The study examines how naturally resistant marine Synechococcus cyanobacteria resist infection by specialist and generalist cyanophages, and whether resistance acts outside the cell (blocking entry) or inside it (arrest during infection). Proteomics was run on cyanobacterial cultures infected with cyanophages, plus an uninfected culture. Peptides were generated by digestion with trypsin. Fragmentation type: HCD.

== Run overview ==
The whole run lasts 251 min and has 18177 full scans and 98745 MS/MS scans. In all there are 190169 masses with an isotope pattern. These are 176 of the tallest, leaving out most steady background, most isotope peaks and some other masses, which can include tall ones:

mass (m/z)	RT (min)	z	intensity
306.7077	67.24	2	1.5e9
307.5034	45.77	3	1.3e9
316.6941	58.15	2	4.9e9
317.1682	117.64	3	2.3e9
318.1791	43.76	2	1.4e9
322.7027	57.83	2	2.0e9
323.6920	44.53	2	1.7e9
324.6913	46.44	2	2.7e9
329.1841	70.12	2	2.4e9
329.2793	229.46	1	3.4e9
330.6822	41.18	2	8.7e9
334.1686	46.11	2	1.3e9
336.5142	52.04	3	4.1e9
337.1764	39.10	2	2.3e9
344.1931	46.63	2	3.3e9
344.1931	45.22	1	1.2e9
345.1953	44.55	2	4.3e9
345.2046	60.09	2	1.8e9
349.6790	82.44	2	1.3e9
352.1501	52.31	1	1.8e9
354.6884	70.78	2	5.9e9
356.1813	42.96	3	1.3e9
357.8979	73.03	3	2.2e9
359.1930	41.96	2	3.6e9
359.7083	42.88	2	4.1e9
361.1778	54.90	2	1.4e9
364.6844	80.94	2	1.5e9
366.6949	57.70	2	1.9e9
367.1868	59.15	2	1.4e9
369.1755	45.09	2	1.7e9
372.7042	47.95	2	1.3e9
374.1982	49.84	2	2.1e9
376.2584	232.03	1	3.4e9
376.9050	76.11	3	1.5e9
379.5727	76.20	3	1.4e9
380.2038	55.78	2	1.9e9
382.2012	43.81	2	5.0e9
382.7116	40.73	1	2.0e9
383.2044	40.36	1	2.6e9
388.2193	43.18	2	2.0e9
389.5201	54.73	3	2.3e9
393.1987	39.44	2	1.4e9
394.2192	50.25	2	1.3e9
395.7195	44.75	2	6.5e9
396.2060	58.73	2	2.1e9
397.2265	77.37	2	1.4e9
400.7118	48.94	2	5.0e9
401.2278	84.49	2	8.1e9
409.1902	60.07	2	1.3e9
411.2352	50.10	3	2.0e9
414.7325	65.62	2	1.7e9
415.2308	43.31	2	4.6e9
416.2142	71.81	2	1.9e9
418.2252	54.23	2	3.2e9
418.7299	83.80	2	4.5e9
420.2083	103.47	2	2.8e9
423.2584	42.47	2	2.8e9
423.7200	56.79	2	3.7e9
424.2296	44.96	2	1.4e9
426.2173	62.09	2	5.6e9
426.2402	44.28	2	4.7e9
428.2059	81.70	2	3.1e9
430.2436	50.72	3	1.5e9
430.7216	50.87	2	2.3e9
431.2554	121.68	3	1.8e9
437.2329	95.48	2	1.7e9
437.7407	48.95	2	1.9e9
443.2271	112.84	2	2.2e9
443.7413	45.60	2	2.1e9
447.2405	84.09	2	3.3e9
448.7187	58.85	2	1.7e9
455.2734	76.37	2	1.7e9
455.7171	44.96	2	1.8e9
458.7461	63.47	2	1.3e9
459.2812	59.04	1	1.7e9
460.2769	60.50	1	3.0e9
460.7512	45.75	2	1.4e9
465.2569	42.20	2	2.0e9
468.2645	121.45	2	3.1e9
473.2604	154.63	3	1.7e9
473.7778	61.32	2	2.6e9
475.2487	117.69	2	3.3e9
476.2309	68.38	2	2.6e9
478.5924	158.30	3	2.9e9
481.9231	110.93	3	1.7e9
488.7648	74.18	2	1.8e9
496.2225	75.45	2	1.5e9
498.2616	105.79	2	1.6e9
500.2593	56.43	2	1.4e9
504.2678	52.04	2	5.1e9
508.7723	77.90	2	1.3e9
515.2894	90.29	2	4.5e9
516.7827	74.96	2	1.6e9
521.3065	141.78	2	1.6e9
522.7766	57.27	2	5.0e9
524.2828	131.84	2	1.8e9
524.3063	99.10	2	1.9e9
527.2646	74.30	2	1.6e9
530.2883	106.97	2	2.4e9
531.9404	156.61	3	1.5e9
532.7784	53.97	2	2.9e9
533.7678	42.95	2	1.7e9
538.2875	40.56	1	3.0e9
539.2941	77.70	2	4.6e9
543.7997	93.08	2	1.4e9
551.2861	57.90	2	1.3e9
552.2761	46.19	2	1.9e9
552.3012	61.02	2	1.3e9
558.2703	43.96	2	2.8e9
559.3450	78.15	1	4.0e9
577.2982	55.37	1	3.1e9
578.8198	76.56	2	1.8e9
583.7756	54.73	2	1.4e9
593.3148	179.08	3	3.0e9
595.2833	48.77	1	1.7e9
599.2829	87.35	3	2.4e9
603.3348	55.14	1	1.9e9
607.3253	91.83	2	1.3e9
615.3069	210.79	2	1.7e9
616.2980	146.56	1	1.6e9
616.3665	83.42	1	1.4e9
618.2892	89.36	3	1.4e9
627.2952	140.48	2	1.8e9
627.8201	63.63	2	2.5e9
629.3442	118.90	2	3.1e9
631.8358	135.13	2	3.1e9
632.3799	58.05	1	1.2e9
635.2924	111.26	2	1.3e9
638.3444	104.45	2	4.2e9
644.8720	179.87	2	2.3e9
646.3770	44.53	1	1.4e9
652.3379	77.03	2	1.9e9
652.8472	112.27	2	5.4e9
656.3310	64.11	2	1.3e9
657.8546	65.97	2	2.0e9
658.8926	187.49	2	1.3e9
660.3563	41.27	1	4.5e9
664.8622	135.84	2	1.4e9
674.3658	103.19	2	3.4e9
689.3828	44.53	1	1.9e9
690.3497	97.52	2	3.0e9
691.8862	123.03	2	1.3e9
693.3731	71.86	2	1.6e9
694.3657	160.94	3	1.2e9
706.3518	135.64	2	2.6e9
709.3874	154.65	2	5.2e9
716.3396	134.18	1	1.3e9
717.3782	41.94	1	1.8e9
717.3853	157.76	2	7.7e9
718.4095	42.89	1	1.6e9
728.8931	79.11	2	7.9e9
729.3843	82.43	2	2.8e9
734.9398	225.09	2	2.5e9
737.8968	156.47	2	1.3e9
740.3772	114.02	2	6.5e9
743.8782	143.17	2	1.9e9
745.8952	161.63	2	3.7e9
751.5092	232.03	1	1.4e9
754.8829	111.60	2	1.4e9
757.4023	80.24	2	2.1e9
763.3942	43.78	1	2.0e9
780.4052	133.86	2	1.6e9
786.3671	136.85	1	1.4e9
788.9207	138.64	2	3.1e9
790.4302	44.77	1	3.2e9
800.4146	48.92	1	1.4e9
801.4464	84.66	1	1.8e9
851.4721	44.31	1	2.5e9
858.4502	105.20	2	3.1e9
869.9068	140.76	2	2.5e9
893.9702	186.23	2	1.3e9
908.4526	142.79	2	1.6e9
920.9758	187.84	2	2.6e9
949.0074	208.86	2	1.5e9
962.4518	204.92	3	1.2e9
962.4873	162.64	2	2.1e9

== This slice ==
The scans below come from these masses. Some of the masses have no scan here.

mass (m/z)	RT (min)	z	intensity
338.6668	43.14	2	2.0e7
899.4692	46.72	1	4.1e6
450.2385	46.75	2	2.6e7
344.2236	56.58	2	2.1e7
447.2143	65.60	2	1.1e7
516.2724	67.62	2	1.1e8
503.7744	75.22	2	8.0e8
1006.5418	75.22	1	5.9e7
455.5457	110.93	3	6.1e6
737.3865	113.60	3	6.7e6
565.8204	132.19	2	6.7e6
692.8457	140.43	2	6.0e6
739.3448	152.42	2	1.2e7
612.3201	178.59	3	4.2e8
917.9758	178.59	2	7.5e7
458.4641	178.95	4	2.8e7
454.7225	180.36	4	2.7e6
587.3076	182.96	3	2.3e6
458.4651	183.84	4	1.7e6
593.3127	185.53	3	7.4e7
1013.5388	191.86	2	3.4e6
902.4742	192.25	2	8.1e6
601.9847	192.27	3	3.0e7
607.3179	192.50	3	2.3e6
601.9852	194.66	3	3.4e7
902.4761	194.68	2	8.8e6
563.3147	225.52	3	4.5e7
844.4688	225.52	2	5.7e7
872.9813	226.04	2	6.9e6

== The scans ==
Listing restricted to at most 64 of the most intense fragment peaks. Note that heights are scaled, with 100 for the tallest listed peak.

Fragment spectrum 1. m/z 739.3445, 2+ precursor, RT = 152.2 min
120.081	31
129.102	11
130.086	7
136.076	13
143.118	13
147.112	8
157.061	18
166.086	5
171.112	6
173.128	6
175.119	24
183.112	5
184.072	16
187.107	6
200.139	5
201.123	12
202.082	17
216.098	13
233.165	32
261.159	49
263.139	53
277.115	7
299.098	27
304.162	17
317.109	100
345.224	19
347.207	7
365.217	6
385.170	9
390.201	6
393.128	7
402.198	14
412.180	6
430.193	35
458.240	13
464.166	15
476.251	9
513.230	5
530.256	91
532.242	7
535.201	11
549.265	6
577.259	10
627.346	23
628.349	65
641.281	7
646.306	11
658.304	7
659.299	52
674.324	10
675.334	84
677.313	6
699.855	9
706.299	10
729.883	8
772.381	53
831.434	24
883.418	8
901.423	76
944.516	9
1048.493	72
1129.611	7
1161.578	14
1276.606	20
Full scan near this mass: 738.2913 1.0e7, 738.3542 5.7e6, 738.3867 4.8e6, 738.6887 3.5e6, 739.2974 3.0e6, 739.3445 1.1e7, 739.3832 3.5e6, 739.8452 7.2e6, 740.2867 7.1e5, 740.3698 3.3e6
Suggested sequence: [+57.0215]-GSDLFELEPEER (70%); alternatively something unlisted (30%)
Ion assignments:
120.081 imm. F
175.119 y(1)
184.072 b(2)-H2O
202.082 b(2)
233.165 internal-LF-CO
261.159 internal-LF
277.115 internal-FE
299.098 b(3)-H2O
304.162 y(2)
317.109 b(3)
390.201 internal-LFE
402.198 a(4)
412.180 b(4)-H2O
430.193 b(4)
513.230 y(4)-NH3
530.256 y(4)
549.265 a(5)
577.259 b(5)
659.299 y(5)
706.299 b(6)
772.381 y(6)
883.418 y(7)-H2O
901.423 y(7)
1048.493 y(8)
1161.578 y(9)
1276.606 y(10)

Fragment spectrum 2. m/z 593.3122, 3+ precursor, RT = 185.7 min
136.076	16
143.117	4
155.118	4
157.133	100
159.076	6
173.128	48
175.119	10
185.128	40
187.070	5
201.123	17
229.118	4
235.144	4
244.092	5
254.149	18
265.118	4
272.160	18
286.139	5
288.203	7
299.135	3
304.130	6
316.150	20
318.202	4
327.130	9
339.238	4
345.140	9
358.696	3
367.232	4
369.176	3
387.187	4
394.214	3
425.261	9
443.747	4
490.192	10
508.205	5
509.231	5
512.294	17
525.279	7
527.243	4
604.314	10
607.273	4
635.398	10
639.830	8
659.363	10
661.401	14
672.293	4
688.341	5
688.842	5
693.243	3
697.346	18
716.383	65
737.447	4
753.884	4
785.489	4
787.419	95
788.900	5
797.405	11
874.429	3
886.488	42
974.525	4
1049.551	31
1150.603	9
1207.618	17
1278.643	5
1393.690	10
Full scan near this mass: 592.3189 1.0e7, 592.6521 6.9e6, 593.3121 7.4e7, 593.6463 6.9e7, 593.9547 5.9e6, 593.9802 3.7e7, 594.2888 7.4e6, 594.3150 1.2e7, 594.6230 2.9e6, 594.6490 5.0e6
Suggested sequence: ALSIDAGTYVAGFSHLR (99%)
Ion assignments:
136.076 imm. Y
157.133 a(2)
159.076 internal-GT
173.128 internal-LS-CO
175.119 y(1)
185.128 b(2)
187.070 internal-DA
201.123 internal-LS
229.118 internal-ID
244.092 internal-DAG
254.149 b(3)-H2O
265.118 internal-TY
272.160 b(3)
288.203 y(2)
316.150 internal-SID
345.140 internal-DAGT
358.696 y(6)++
367.232 b(4)-H2O
387.187 internal-SIDA
394.214 y(7)++
425.261 y(3)
443.747 y(8)++
512.294 y(4)
525.279 y(9)++
604.314 y(11)++
639.830 y(12)++
659.363 y(5)
688.341 y(13)-H2O++
688.842 y(13)-H2O++ isotope
697.346 y(13)++
716.383 y(6)
753.884 y(14)++
787.419 y(7)
797.405 y(15)++
874.429 b(9)-H2O
886.488 y(8)
1049.551 y(9)
1150.603 y(10)
1207.618 y(11)
1393.690 y(13)

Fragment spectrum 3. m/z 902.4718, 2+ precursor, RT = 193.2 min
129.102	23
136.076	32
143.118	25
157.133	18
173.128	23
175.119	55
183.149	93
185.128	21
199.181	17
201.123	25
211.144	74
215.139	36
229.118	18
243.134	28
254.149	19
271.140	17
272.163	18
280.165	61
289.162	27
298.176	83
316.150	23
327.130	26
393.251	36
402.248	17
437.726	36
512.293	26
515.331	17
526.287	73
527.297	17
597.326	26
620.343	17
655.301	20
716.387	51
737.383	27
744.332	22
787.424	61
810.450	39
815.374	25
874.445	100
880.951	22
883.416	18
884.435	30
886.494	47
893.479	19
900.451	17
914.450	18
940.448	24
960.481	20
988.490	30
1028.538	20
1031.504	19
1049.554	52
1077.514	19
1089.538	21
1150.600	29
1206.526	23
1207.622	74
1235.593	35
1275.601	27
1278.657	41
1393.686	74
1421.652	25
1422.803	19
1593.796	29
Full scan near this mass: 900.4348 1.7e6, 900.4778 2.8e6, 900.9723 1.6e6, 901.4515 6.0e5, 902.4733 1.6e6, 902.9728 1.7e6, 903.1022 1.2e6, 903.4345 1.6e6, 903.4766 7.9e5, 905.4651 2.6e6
Against scan 2, the neutral mass is about 26.01 Da heavier. Shared peaks include scan 2's y(4), y(6), y(7), y(8), y(9), y(10), y(11) and y(13). Shifted by that mass: scan 2's b(2) to 211.144, b(3) to 298.176.
Suggested sequence: [+26.0157]-ALSIDAGTYVAGFSHLR (85%); alternatively something unlisted (15%)
Ion assignments:
136.076 imm. Y
173.128 internal-LS-CO
175.119 y(1)
183.149 a(2)
201.123 internal-LS
211.144 b(2)
229.118 internal-ID
280.165 b(3)-H2O
298.176 b(3)
316.150 internal-SID
393.251 b(4)-H2O
512.293 y(4)
526.287 b(5)
597.326 b(6)
716.387 y(6)
737.383 b(8)-H2O
787.424 y(7)
886.494 y(8)
900.451 b(9)-H2O
1049.554 y(9)
1150.600 y(10)
1207.622 y(11)
1278.657 y(12)
1393.686 y(13)
1593.796 y(15)

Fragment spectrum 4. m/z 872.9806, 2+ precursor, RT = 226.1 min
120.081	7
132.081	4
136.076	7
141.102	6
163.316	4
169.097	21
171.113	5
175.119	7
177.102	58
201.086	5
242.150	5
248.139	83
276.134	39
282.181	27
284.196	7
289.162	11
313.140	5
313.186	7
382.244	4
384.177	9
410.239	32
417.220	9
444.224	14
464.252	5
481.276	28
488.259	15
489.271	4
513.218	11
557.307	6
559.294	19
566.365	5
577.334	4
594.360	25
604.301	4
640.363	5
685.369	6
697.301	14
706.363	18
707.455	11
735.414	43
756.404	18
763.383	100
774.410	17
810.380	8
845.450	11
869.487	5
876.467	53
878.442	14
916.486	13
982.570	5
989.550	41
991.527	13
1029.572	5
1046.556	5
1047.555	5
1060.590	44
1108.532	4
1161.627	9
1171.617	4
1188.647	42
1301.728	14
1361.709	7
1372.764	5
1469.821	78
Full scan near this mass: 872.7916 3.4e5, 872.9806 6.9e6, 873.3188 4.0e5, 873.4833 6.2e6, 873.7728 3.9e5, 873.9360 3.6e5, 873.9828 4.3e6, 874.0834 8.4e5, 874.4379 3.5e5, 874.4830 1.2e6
Suggested sequence: [+57.0215]-FAPALQALLGFAAQGGR (65%); alternatively something unlisted (35%)
Ion assignments:
120.081 imm. F
141.102 internal-AP-CO
169.097 internal-AP
171.113 internal-LG
175.119 y(1)
177.102 a(1)
242.150 internal-LQ
248.139 a(2)
276.134 b(2)
282.181 internal-PAL
284.196 internal-LLG
289.162 y(3)
313.186 internal-ALQ
410.239 internal-PALQ
417.220 y(4)
444.224 b(4)
481.276 internal-PALQA
488.259 y(5)
557.307 b(5)
559.294 y(6)
594.360 internal-PALQAL
685.369 b(6)
706.363 y(7)
735.414 y(15)++
756.404 b(7)
763.383 y(8)
869.487 b(8)
876.467 y(9)
982.570 b(9)
989.550 y(10)
1060.590 y(11)
1171.617 y(12)-NH3
1188.647 y(12)
1301.728 y(13)
1372.764 y(14)
1469.821 y(15)

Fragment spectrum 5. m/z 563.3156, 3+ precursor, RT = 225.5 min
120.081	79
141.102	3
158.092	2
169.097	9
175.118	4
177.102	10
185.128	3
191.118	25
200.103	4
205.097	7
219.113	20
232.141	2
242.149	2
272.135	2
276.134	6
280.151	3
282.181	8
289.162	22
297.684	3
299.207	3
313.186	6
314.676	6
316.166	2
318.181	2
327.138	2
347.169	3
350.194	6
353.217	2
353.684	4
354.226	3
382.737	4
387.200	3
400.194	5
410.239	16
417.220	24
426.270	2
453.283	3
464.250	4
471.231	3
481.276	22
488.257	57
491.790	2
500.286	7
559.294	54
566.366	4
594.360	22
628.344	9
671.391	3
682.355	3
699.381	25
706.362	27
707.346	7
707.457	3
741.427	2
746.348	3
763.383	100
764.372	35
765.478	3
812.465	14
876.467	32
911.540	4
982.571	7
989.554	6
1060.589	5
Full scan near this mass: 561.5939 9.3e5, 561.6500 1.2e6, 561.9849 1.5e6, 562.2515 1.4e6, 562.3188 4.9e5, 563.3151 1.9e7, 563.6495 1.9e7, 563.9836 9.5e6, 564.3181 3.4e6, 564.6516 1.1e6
Suggested sequence: FAPALQALLGFAAQGGR (99%)
Ion assignments:
120.081 imm. F
141.102 internal-AP-CO
158.092 y(1)-NH3
169.097 internal-AP
175.118 y(1)
177.102 internal-GF-CO
185.128 internal-AL
191.118 a(2)
200.103 internal-QA
205.097 internal-GF
219.113 b(2)
232.141 y(2)
242.149 internal-LQ
272.135 y(3)-NH3
276.134 internal-GFA
280.151 y(6)++
282.181 internal-PAL
289.162 y(3)
313.186 internal-ALQ
316.166 b(3)
318.181 internal-LGF
347.169 internal-GFAA
353.217 internal-APAL
353.684 y(7)++
387.200 b(4)
400.194 y(4)-NH3
410.239 internal-PALQ
417.220 y(4)
426.270 internal-LQAL
471.231 y(5)-NH3
481.276 internal-PALQA
488.257 y(5)
500.286 b(5)
559.294 y(6)
594.360 internal-PALQAL
628.344 b(6)
671.391 a(7)
682.355 b(7)-NH3
699.381 b(7)
706.362 y(7)
763.383 y(8)
812.465 b(8)
876.467 y(9)
982.571 b(10)
989.554 y(10)
1060.589 y(11)

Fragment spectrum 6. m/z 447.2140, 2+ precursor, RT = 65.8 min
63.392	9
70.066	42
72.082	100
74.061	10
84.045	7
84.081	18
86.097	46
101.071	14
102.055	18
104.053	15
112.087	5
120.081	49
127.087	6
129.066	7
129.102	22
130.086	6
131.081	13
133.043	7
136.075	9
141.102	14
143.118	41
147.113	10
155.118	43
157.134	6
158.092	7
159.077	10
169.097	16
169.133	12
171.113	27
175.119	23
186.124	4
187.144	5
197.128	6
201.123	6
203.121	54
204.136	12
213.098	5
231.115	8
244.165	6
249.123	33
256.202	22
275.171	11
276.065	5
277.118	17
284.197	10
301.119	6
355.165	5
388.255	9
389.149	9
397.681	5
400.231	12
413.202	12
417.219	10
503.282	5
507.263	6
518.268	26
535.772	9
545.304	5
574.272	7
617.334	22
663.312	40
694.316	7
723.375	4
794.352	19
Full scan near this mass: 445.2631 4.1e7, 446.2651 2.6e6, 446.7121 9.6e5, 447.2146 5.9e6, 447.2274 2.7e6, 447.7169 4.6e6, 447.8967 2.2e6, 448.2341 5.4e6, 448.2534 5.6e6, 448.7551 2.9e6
Suggested sequence: VMC[+57.0215]DLAGK (99%)
Ion assignments:
72.082 imm. V
84.081 imm. K-NH3
86.097 imm. L/I
104.053 imm. M
129.102 y(1)-H2O
130.086 y(1)-NH3
133.043 imm. C(cam)
147.113 y(1)
186.124 y(2)-H2O
203.121 a(2)
204.136 y(2)
231.115 b(2)
275.171 y(3)
388.255 y(4)
389.149 internal-C[+57.0215]DL
397.681 y(7)++
503.282 y(5)
663.312 y(6)
794.352 y(7)

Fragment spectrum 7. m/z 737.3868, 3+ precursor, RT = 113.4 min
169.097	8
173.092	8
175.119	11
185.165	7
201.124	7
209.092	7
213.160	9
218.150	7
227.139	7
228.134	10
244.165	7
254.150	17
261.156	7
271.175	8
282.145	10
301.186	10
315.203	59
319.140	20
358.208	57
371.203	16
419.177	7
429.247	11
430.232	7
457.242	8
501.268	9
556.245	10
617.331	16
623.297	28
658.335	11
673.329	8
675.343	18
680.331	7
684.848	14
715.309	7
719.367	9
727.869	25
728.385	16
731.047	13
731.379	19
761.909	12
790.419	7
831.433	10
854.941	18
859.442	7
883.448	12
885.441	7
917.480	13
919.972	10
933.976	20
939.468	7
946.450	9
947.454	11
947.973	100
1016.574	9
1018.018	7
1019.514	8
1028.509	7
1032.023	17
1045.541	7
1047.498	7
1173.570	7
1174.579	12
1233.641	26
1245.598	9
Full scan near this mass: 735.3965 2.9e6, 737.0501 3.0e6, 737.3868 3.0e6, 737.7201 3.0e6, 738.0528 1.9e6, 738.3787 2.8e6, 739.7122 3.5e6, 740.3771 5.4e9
Suggested sequence: RVDLQRPGVAFGPEGEGEPAK via the M+1 peak (90%)
Ion assignments:
201.124 y(2)-NH3
218.150 y(2)
228.134 internal-GVA
254.150 internal-PGV
315.203 y(3)
371.203 b(3)
501.268 y(5)
731.047 precursor-H2O+++
731.379 precursor-NH3+++
761.909 b(14)++
790.419 b(15)++
854.941 b(16)++
883.448 b(17)++
919.972 y(18)++
939.468 b(18)-NH3++
947.973 b(18)++
1018.018 y(20)-H2O++
1032.023 b(20)++

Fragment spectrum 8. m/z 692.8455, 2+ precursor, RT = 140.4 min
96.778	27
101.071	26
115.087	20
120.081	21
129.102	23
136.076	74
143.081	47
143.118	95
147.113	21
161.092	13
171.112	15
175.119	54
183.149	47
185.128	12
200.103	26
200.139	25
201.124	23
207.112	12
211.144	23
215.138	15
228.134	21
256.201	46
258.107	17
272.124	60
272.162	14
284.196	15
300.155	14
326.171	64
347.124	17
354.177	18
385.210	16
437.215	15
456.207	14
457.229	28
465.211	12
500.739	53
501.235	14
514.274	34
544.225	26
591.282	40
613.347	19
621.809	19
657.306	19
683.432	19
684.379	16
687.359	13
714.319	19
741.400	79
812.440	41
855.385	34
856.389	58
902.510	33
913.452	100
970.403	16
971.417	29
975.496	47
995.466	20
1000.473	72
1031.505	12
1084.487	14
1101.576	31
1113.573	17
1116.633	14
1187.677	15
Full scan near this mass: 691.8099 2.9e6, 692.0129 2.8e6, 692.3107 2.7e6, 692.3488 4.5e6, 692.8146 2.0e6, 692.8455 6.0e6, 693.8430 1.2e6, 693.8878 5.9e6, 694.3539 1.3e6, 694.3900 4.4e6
Suggested sequence: AAELSPEHLFDR (99%)
Ion assignments:
115.087 a(2)
120.081 imm. F
143.081 b(2)
175.119 y(1)
272.124 b(3)
385.210 b(4)
437.215 y(3)
457.229 y(7)++
621.809 y(10)++
687.359 y(5)
913.452 y(7)
1113.573 y(9)

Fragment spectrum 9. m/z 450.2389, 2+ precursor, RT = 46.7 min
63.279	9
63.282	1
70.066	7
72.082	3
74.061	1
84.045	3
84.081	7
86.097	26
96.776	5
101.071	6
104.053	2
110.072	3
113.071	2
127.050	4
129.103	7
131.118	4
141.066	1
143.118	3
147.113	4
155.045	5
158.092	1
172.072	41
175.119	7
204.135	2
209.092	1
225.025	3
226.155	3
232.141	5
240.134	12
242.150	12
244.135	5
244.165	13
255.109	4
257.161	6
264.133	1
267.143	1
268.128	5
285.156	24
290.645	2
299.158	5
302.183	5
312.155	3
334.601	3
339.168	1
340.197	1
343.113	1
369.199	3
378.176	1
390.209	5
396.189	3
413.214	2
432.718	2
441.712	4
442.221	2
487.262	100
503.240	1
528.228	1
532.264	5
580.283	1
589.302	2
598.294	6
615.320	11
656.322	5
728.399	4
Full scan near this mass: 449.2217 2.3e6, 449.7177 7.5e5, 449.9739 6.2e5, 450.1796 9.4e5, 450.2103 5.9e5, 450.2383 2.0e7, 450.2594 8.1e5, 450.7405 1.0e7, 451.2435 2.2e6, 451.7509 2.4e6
Suggested sequence: GNLQPGTGR (99%)
Ion assignments:
70.066 imm. P
74.061 imm. T
84.045 imm. Q-NH3
86.097 imm. L/I
101.071 imm. Q
155.045 b(2)-NH3
158.092 y(1)-NH3
172.072 b(2)
175.119 y(1)
232.141 y(2)
242.150 internal-LQ
244.135 y(5)++
257.161 a(3)
267.143 b(3)-H2O
268.128 b(3)-NH3
285.156 b(3)
299.158 y(6)-H2O++
390.209 y(4)
396.189 b(4)-NH3
413.214 b(4)
487.262 y(5)
598.294 y(6)-NH3
615.320 y(6)
728.399 y(7)

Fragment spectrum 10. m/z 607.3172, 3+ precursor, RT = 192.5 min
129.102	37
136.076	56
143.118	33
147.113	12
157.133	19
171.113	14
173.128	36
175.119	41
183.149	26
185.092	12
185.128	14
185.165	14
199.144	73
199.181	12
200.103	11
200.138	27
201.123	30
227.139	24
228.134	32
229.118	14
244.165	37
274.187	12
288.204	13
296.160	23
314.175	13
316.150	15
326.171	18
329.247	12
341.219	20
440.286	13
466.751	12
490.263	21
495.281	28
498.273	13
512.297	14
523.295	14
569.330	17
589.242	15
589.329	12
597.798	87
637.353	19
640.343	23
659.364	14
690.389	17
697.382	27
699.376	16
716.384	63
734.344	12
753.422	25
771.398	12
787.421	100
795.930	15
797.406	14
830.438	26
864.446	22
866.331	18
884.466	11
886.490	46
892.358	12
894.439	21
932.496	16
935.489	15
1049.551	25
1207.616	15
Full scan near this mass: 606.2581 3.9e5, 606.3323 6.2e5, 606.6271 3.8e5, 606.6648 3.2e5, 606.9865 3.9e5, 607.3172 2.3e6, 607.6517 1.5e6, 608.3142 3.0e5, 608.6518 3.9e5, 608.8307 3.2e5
Compared with scan 2, this peptide measures about 42.01 Da heavier. The peaks in common include that scan's y(4), y(5), y(6), y(7), y(8), y(9), y(11) and y(15)++. Moved by the same mass: that scan's b(2) to 227.139, b(3) to 314.175.
Suggested sequence: [+42.0106]-ALSIDAGTYVAGFSHLR (85%); alternatively something unlisted (15%)
Ion assignments:
136.076 imm. Y
175.119 y(1)
199.144 a(2)
227.139 b(2)
228.134 internal-VAG
288.204 y(2)
296.160 b(3)-H2O
314.175 b(3)
316.150 internal-SID
512.297 y(4)
659.364 y(5)
716.384 y(6)
771.398 b(8)
787.421 y(7)
797.406 y(15)++
886.490 y(8)
1049.551 y(9)
1207.616 y(11)

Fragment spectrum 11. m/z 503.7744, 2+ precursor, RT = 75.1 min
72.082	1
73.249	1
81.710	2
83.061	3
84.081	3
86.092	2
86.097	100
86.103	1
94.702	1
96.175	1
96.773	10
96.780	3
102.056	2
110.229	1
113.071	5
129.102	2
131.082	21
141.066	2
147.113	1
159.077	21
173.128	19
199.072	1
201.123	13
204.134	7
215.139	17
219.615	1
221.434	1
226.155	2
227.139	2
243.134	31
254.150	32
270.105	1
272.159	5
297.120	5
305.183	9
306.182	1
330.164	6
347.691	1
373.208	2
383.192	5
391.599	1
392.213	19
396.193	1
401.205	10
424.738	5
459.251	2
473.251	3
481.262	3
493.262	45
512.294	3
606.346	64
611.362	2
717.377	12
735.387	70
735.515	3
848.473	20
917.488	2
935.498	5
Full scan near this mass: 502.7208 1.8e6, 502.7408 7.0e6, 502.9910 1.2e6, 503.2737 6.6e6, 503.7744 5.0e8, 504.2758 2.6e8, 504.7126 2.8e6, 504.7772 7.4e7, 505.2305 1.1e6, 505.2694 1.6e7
Suggested sequence: ASLEITSTGK (99%)
Ion assignments:
84.081 imm. K-NH3
86.097 imm. L/I
102.056 imm. E
129.102 y(1)-H2O
131.082 a(2)
141.066 b(2)-H2O
147.113 y(1)
159.077 b(2)
173.128 internal-SL-CO
201.123 internal-SL
204.134 y(2)
215.139 internal-IT
243.134 internal-LE
254.150 b(3)-H2O
272.159 b(3)
305.183 y(3)
330.164 internal-SLE
373.208 a(4)
383.192 b(4)-H2O
392.213 y(4)
401.205 b(4)
424.738 y(8)++
459.251 y(9)-H2O++
493.262 y(5)
606.346 y(6)
717.377 y(7)-H2O
735.387 y(7)
848.473 y(8)
917.488 y(9)-H2O
935.498 y(9)

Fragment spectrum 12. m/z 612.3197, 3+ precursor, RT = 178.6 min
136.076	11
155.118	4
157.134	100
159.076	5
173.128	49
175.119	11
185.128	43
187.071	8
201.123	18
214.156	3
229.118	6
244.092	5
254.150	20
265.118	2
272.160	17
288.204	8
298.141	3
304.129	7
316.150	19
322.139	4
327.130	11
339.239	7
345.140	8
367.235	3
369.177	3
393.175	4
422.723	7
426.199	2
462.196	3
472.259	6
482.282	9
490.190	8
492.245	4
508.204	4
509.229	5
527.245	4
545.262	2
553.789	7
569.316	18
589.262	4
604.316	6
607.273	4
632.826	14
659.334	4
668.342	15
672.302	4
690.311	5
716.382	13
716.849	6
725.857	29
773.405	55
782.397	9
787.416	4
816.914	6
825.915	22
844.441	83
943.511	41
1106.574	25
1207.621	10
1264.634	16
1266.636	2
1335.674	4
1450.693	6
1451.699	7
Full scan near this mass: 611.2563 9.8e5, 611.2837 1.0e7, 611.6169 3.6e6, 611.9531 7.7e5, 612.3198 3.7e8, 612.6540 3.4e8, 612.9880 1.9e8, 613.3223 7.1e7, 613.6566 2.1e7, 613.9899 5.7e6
Against scan 2, this peptide measures about 57.02 Da heavier. Recurring here: that scan's b(2), b(3), y(1) and y(2). Moved by the same mass: scan 2's y(3) to 482.282, y(4) to 569.316, y(5) to 716.382, y(6) to 773.405, y(7) to 844.441.
Suggested sequence: ALSIDAGTYVAGFSH[+57.0215]LR (90%)
Ion assignments:
136.076 imm. Y
157.134 a(2)
159.076 internal-GT
173.128 internal-LS-CO
175.119 y(1)
185.128 b(2)
187.071 internal-DA
201.123 internal-LS
229.118 internal-ID
244.092 internal-DAG
254.150 b(3)-H2O
265.118 internal-TY
272.160 b(3)
288.204 y(2)
298.141 internal-SID-H2O
304.129 internal-GTY-H2O
316.150 internal-SID
322.139 internal-GTY
345.140 internal-DAGT
367.235 b(4)-H2O
393.175 internal-AGTY
422.723 y(7)++
472.259 y(8)++
482.282 y(3)
553.789 y(9)++
569.316 y(4)
604.316 y(10)++
632.826 y(11)++
659.334 y(12)-H2O++
668.342 y(12)++
716.382 y(5)
716.849 y(13)-H2O++
725.857 y(13)++
773.405 y(6)
782.397 y(14)++
816.914 y(15)-H2O++
825.915 y(15)++
844.441 y(7)
943.511 y(8)
1106.574 y(9)
1207.621 y(10)
1264.634 y(11)
1266.636 b(13)
1335.674 y(12)
1450.693 y(13)
1451.699 y(13) isotope

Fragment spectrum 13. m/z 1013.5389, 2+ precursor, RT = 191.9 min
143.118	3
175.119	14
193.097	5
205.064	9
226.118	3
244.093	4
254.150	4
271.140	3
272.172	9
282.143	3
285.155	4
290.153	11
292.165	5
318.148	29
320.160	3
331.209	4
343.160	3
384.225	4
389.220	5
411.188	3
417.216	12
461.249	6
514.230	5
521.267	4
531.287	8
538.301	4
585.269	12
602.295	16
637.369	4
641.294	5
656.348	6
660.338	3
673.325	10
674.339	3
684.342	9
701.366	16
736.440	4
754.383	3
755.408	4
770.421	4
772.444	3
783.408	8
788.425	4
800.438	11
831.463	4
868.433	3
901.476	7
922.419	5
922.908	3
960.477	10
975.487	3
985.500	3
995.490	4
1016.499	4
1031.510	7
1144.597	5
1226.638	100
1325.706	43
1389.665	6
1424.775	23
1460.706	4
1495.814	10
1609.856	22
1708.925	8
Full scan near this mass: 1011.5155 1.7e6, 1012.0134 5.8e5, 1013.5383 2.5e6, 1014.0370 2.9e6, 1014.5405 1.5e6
Suggested sequence: M[+15.9949]GLVNAVVPLDQLEAEGVR (99%)
Ion assignments:
175.119 y(1)
205.064 b(2)
244.093 internal-DQ
254.150 b(3)-CH4SO
285.155 internal-VNA
290.153 a(3)
318.148 b(3)
331.209 y(3)
384.225 internal-GLVN
389.220 a(4)
417.216 b(4)
514.230 b(5)-NH3
531.287 y(5)
538.301 b(6)-CH4SO
585.269 b(6)-NH3
602.295 b(6)
637.369 b(7)-CH4SO
660.338 y(6)
684.342 b(7)-NH3
701.366 b(7)
736.440 b(8)-CH4SO
755.408 y(7)-H2O
772.444 a(8)
783.408 b(8)-NH3
800.438 b(8)
901.476 y(8)
1016.499 y(9)
1226.638 y(11)
1325.706 y(12)
1424.775 y(13)
1495.814 y(14)
1609.856 y(15)
1708.925 y(16)

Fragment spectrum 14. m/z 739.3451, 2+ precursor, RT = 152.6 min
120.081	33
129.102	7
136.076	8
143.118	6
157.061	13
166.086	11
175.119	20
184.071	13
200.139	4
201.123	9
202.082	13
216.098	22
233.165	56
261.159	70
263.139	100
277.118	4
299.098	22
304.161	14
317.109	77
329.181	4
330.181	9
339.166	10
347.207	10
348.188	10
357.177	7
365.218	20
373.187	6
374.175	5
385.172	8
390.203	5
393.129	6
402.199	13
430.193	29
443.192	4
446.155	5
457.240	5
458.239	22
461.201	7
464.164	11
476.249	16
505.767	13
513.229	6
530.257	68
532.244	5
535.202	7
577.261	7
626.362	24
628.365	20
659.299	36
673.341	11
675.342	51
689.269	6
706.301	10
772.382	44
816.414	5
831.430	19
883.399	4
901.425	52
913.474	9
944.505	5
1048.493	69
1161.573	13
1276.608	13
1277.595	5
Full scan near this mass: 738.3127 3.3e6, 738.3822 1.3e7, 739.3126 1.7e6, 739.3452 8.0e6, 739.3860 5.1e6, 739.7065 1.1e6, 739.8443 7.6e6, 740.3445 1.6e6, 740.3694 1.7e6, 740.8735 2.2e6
Suggested sequence: [+57.0215]-GSDLFELEPEER (70%); alternatively something unlisted (30%)
Ion assignments:
120.081 imm. F
175.119 y(1)
184.071 b(2)-H2O
202.082 b(2)
233.165 internal-LF-CO
261.159 internal-LF
277.118 internal-FE
299.098 b(3)-H2O
304.161 y(2)
317.109 b(3)
390.203 internal-LFE
402.199 a(4)
430.193 b(4)
513.229 y(4)-NH3
530.257 y(4)
577.261 b(5)
659.299 y(5)
706.301 b(6)
772.382 y(6)
901.425 y(7)
1048.493 y(8)
1161.573 y(9)
1276.608 y(10)

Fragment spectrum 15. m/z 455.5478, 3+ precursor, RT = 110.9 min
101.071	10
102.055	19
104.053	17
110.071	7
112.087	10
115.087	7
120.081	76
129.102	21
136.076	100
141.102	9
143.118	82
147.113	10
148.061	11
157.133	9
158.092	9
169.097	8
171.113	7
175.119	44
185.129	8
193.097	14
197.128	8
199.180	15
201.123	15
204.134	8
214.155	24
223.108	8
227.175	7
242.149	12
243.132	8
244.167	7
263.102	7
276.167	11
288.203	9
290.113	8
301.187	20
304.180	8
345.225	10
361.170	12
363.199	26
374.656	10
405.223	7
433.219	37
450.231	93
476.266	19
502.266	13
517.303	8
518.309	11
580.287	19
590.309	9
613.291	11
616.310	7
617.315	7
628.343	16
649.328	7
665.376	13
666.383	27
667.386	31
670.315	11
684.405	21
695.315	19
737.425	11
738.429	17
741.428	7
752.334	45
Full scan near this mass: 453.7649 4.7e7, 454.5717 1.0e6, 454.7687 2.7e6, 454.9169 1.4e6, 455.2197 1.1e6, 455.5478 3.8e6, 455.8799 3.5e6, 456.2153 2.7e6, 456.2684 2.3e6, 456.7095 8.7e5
Suggested sequence: RFEFDGYSSTR (99%)
Ion assignments:
102.055 imm. E
112.087 imm. R-NH3
120.081 imm. F
136.076 imm. Y
158.092 y(1)-NH3
175.119 y(1)
263.102 internal-FD
276.167 y(2)
304.180 b(2)
363.199 y(3)
405.223 a(3)
433.219 b(3)
450.231 y(4)
580.287 b(4)
613.291 y(5)
670.315 y(6)
695.315 b(5)
752.334 b(6)

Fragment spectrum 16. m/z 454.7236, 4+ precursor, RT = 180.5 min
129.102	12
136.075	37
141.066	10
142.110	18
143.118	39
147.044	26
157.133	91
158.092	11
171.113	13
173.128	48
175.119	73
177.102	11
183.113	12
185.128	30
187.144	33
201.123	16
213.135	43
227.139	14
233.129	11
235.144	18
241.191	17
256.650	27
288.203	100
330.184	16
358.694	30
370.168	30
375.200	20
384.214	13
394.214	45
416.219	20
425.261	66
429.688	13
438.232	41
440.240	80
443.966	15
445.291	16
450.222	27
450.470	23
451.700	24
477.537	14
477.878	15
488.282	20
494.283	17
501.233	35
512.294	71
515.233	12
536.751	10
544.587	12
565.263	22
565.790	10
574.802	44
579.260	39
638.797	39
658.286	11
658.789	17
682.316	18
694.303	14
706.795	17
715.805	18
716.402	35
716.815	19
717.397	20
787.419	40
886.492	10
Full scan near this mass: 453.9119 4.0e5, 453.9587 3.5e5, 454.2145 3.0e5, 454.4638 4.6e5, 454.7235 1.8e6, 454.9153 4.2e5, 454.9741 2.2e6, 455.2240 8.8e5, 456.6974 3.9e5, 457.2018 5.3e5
Compared with scan 12, this peptide measures about 19.07 Da lighter. Recurring here: that scan's b(2), y(1) and y(2).
Suggested sequence: ALSIDAGTYVAGFSHLR plus a calcium ion in place of two protons (+37.947 Da), site not determined (90%)
Ion assignments:
136.075 imm. Y
143.118 internal-VA-CO
157.133 a(2)
158.092 y(1)-NH3
171.113 internal-VA
173.128 internal-LS-CO
175.119 y(1)
183.113 internal-LS-H2O
185.128 b(2)
201.123 internal-LS
213.135 y(3)++
256.650 y(4)++
288.203 y(2)
330.184 y(5)++
358.694 y(6)++
375.200 internal-VAGF
394.214 y(7)++
425.261 y(3)
450.222 precursor-H2O++++
450.470 precursor-NH3++++
477.878 y(13)+++
494.283 y(4)-H2O
512.294 y(4)
544.587 y(15)+++
787.419 y(7)
886.492 y(8)

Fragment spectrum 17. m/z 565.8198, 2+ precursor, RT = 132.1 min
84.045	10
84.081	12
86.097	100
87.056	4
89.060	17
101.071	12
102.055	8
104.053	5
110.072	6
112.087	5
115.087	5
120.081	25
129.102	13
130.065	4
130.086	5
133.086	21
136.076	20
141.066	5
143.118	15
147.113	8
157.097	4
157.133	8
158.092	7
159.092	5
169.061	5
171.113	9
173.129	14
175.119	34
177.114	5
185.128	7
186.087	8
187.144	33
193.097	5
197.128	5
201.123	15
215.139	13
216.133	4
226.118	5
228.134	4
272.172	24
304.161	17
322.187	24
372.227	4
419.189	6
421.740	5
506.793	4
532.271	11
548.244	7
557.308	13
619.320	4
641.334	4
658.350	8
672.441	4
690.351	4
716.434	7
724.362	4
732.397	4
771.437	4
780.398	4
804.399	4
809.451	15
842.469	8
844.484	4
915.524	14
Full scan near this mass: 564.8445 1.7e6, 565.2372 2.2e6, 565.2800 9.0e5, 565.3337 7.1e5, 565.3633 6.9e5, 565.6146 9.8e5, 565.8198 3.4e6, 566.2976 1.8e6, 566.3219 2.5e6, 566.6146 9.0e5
Suggested sequence: RLEIPAEFR (90%)
Ion assignments:
84.045 imm. E-H2O
86.097 imm. L/I
102.055 imm. E
112.087 imm. R-NH3
120.081 imm. F
158.092 y(1)-NH3
175.119 y(1)
322.187 y(2)
557.308 precursor-NH3++
619.320 y(5)
732.397 y(6)
809.451 b(7)

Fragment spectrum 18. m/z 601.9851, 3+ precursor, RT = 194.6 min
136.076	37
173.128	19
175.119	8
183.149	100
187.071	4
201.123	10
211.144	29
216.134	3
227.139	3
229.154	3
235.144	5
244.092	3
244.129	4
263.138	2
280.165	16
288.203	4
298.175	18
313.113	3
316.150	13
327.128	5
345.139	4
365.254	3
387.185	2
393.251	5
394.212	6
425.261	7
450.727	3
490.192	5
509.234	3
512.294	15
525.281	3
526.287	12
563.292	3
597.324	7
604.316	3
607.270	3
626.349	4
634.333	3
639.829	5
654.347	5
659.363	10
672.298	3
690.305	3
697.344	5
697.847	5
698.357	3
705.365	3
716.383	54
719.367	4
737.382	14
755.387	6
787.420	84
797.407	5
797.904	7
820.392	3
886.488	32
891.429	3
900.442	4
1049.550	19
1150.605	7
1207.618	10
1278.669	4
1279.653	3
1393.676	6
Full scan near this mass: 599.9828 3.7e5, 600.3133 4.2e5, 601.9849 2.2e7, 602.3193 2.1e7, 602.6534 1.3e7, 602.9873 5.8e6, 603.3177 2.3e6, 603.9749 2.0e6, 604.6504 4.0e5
Same neutral mass as scan 3, in a different charge state. The peaks in common include that scan's y(6), y(7), y(8), y(9), y(10), y(11), y(12) and y(13).
Suggested sequence: [+26.0157]-ALSIDAGTYVAGFSHLR (85%); alternatively something unlisted (15%)
Ion assignments:
136.076 imm. Y
173.128 internal-LS-CO
175.119 y(1)
183.149 a(2)
187.071 internal-DA
201.123 internal-LS
211.144 b(2)
235.144 internal-YV-CO
244.092 internal-DAG
263.138 internal-YV
280.165 b(3)-H2O
288.203 y(2)
298.175 b(3)
316.150 internal-SID
345.139 internal-DAGT
387.185 internal-SIDA
393.251 b(4)-H2O
394.212 y(7)++
425.261 y(3)
512.294 y(4)
525.281 y(9)++
526.287 b(5)
597.324 b(6)
604.316 y(11)++
626.349 a(7)
639.829 y(12)++
654.347 b(7)
659.363 y(5)
697.344 y(13)++
697.847 y(13)++ isotope
716.383 y(6)
737.382 b(8)-H2O
755.387 b(8)
787.420 y(7)
797.407 y(15)++
797.904 y(15)++ isotope
886.488 y(8)
900.442 b(9)-H2O
1049.550 y(9)
1150.605 y(10)
1207.618 y(11)
1278.669 y(12)
1393.676 y(13)

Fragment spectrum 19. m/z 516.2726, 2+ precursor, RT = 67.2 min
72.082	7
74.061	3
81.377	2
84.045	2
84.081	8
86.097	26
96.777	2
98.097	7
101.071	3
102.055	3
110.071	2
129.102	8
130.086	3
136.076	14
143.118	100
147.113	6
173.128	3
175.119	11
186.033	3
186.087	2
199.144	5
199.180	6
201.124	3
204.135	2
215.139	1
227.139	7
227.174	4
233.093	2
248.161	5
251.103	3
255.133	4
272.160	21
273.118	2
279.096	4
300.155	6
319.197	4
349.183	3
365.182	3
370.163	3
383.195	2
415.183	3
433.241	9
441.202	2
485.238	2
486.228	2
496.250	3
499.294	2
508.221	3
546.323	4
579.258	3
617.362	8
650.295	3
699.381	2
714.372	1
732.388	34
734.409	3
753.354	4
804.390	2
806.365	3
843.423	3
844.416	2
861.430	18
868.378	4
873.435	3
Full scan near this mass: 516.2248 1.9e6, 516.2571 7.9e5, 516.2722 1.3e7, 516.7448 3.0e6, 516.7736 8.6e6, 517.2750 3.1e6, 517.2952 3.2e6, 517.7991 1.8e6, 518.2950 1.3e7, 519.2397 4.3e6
Suggested sequence: [+57.0215]-LEDAINATK (70%); alternatively [+57.0215]-IEDALNATK (15%); alternatively something unlisted (15%)
Ion assignments, taking the likeliest candidate:
74.061 imm. T
84.045 imm. E-H2O
84.081 imm. K-NH3
86.097 imm. L/I
102.055 imm. E
129.102 y(1)-H2O
130.086 y(1)-NH3
143.118 a(1)
147.113 y(1)
186.087 internal-NA
248.161 y(2)
272.160 a(2)
300.155 b(2)
319.197 y(3)
415.183 b(3)
433.241 y(4)
546.323 y(5)
617.362 y(6)
714.372 y(7)-H2O
732.388 y(7)
843.423 y(8)-H2O
861.430 y(8)

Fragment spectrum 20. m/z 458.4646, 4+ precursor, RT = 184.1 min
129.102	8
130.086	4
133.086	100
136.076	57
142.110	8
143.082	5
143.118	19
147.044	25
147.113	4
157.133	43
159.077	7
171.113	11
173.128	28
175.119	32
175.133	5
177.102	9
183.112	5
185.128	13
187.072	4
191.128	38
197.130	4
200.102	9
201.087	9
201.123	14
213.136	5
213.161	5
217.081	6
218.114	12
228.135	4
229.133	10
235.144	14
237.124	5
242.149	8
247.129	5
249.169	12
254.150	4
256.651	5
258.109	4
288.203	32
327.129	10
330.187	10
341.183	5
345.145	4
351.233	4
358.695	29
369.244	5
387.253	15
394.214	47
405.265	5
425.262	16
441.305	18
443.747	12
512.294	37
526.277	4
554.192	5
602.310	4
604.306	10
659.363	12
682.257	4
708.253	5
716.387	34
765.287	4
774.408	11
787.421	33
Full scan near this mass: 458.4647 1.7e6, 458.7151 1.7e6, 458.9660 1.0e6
Compared with scan 12, the neutral mass is about 4.11 Da lighter. Recurring here: that scan's b(2), y(1) and y(2).
Suggested sequence: ALSIDAGTYVAGFSHLR, carrying an iron(III) ion in place of three protons (+52.911 Da) at an undetermined site (90%)
Ion assignments:
136.076 imm. Y
143.118 internal-VA-CO
157.133 a(2)
159.077 internal-GT
171.113 internal-VA
173.128 internal-LS-CO
175.119 y(1)
183.112 internal-LS-H2O
185.128 b(2)
201.123 internal-LS
213.136 y(3)++
228.135 internal-VAG
254.150 b(3)-H2O
256.651 y(4)++
288.203 y(2)
330.187 y(5)++
358.695 y(6)++
394.214 y(7)++
425.262 y(3)
443.747 y(8)++
512.294 y(4)
659.363 y(5)
716.387 y(6)
787.421 y(7)

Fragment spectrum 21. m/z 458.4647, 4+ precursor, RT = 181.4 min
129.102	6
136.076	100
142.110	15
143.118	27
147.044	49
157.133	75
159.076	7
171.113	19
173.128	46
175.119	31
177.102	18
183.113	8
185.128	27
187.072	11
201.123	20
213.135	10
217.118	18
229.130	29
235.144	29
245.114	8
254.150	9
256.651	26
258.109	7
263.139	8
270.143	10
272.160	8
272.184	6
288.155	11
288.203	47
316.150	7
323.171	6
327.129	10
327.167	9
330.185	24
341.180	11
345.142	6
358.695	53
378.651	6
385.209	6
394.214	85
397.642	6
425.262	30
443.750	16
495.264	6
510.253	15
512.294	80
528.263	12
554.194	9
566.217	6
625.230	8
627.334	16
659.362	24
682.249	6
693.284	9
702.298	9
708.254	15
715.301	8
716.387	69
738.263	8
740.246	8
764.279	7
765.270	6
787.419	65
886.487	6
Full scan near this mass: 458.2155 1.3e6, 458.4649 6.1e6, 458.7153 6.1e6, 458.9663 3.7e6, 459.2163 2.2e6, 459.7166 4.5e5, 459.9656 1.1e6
The same precursor as scan 20, but 3 min earlier. Shared peaks include scan 20's y(4)++, y(5), y(5)++, y(6), y(6)++, y(7), y(7)++ and y(8)++.
Suggested sequence: ALSIDAGTYVAGFSHLR with an iron(III) ion in place of three protons (+52.911 Da); the site is not settled (90%)
Ion assignments:
136.076 imm. Y
143.118 internal-VA-CO
157.133 a(2)
159.076 internal-GT
171.113 internal-VA
173.128 internal-LS-CO
175.119 y(1)
183.113 internal-LS-H2O
185.128 b(2)
201.123 internal-LS
213.135 y(3)++
235.144 internal-YV-CO
254.150 b(3)-H2O
256.651 y(4)++
263.139 internal-YV
272.160 b(3)
288.203 y(2)
330.185 y(5)++
358.695 y(6)++
385.209 y(7)-H2O++
394.214 y(7)++
425.262 y(3)
443.750 y(8)++
495.264 y(4)-NH3
512.294 y(4)
659.362 y(5)
716.387 y(6)
764.279 b(8)-H2O
787.419 y(7)
886.487 y(8)

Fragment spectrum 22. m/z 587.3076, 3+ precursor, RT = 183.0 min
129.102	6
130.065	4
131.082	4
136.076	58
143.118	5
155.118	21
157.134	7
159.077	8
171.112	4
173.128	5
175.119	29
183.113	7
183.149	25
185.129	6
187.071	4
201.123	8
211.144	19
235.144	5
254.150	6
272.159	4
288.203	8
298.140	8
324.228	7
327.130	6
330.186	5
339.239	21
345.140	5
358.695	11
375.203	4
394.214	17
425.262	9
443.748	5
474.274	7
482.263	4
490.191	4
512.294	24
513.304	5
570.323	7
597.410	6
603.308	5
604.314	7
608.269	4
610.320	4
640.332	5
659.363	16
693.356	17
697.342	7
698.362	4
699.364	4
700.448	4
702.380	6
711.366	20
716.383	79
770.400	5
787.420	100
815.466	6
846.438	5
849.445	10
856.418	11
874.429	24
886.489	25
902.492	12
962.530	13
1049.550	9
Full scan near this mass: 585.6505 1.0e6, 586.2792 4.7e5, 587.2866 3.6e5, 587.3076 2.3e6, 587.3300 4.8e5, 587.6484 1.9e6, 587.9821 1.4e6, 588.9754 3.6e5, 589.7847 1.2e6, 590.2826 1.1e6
Suggested sequence: ALSID[-18.0106]AGTYVAGFSHLR (50%); alternatively ALS[-18.0106]IDAGTYVAGFSHLR (35%); alternatively something unlisted (15%)
Ion assignments, taking the likeliest candidate:
131.082 internal-GT-CO
136.076 imm. Y
143.118 internal-VA-CO
157.134 a(2)
159.077 internal-GT
171.112 internal-VA
173.128 internal-LS-CO
175.119 y(1)
183.113 internal-LS-H2O
185.129 b(2)
201.123 internal-LS
254.150 b(3)-H2O
272.159 b(3)
288.203 y(2)
298.140 internal-SID[-18.0106]
327.130 internal-D[-18.0106]AGT
330.186 y(5)++
358.695 y(6)++
375.203 internal-VAGF
394.214 y(7)++
425.262 y(3)
443.748 y(8)++
482.263 b(5)
512.294 y(4)
604.314 y(11)++
610.320 b(7)
659.363 y(5)
693.356 b(8)-H2O
699.364 y(6)-NH3
711.366 b(8)
716.383 y(6)
770.400 y(7)-NH3
787.420 y(7)
846.438 a(9)
856.418 b(9)-H2O
874.429 b(9)
886.489 y(8)
1049.550 y(9)

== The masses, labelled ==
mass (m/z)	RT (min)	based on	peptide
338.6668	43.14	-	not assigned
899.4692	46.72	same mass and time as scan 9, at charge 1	GNLQPGTGR
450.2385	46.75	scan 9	GNLQPGTGR
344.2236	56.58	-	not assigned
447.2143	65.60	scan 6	VMC[+57.0215]DLAGK
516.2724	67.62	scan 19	[+57.0215]-LEDAINATK (uncertain)
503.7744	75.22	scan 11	ASLEITSTGK
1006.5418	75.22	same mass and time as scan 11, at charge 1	ASLEITSTGK
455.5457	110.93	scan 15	RFEFDGYSSTR
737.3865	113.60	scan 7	RVDLQRPGVAFGPEGEGEPAK via the M+1 peak
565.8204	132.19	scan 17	RLEIPAEFR
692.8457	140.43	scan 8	AAELSPEHLFDR
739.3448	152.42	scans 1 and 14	[+57.0215]-GSDLFELEPEER (uncertain)
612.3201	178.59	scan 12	ALSIDAGTYVAGFSH[+57.0215]LR
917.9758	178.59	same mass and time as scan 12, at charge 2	ALSIDAGTYVAGFSH[+57.0215]LR
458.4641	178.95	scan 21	ALSIDAGTYVAGFSHLR, carrying an iron(III) ion in place of three protons (+52.911 Da) at an undetermined site
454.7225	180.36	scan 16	ALSIDAGTYVAGFSHLR + a calcium ion in place of two protons (+37.947 Da) (site open)
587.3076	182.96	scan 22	ALSID[-18.0106]AGTYVAGFSHLR (site uncertain)
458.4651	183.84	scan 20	ALSIDAGTYVAGFSHLR + an iron(III) ion in place of three protons (+52.911 Da) (site open)
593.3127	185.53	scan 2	ALSIDAGTYVAGFSHLR
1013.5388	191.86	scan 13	M[+15.9949]GLVNAVVPLDQLEAEGVR
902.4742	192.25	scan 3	[+26.0157]-ALSIDAGTYVAGFSHLR
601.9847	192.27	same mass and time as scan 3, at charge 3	[+26.0157]-ALSIDAGTYVAGFSHLR
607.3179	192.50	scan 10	[+42.0106]-ALSIDAGTYVAGFSHLR
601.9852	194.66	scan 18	[+26.0157]-ALSIDAGTYVAGFSHLR
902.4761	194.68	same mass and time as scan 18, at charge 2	[+26.0157]-ALSIDAGTYVAGFSHLR
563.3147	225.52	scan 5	FAPALQALLGFAAQGGR
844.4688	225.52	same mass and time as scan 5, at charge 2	FAPALQALLGFAAQGGR
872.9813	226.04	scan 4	[+57.0215]-FAPALQALLGFAAQGGR (uncertain)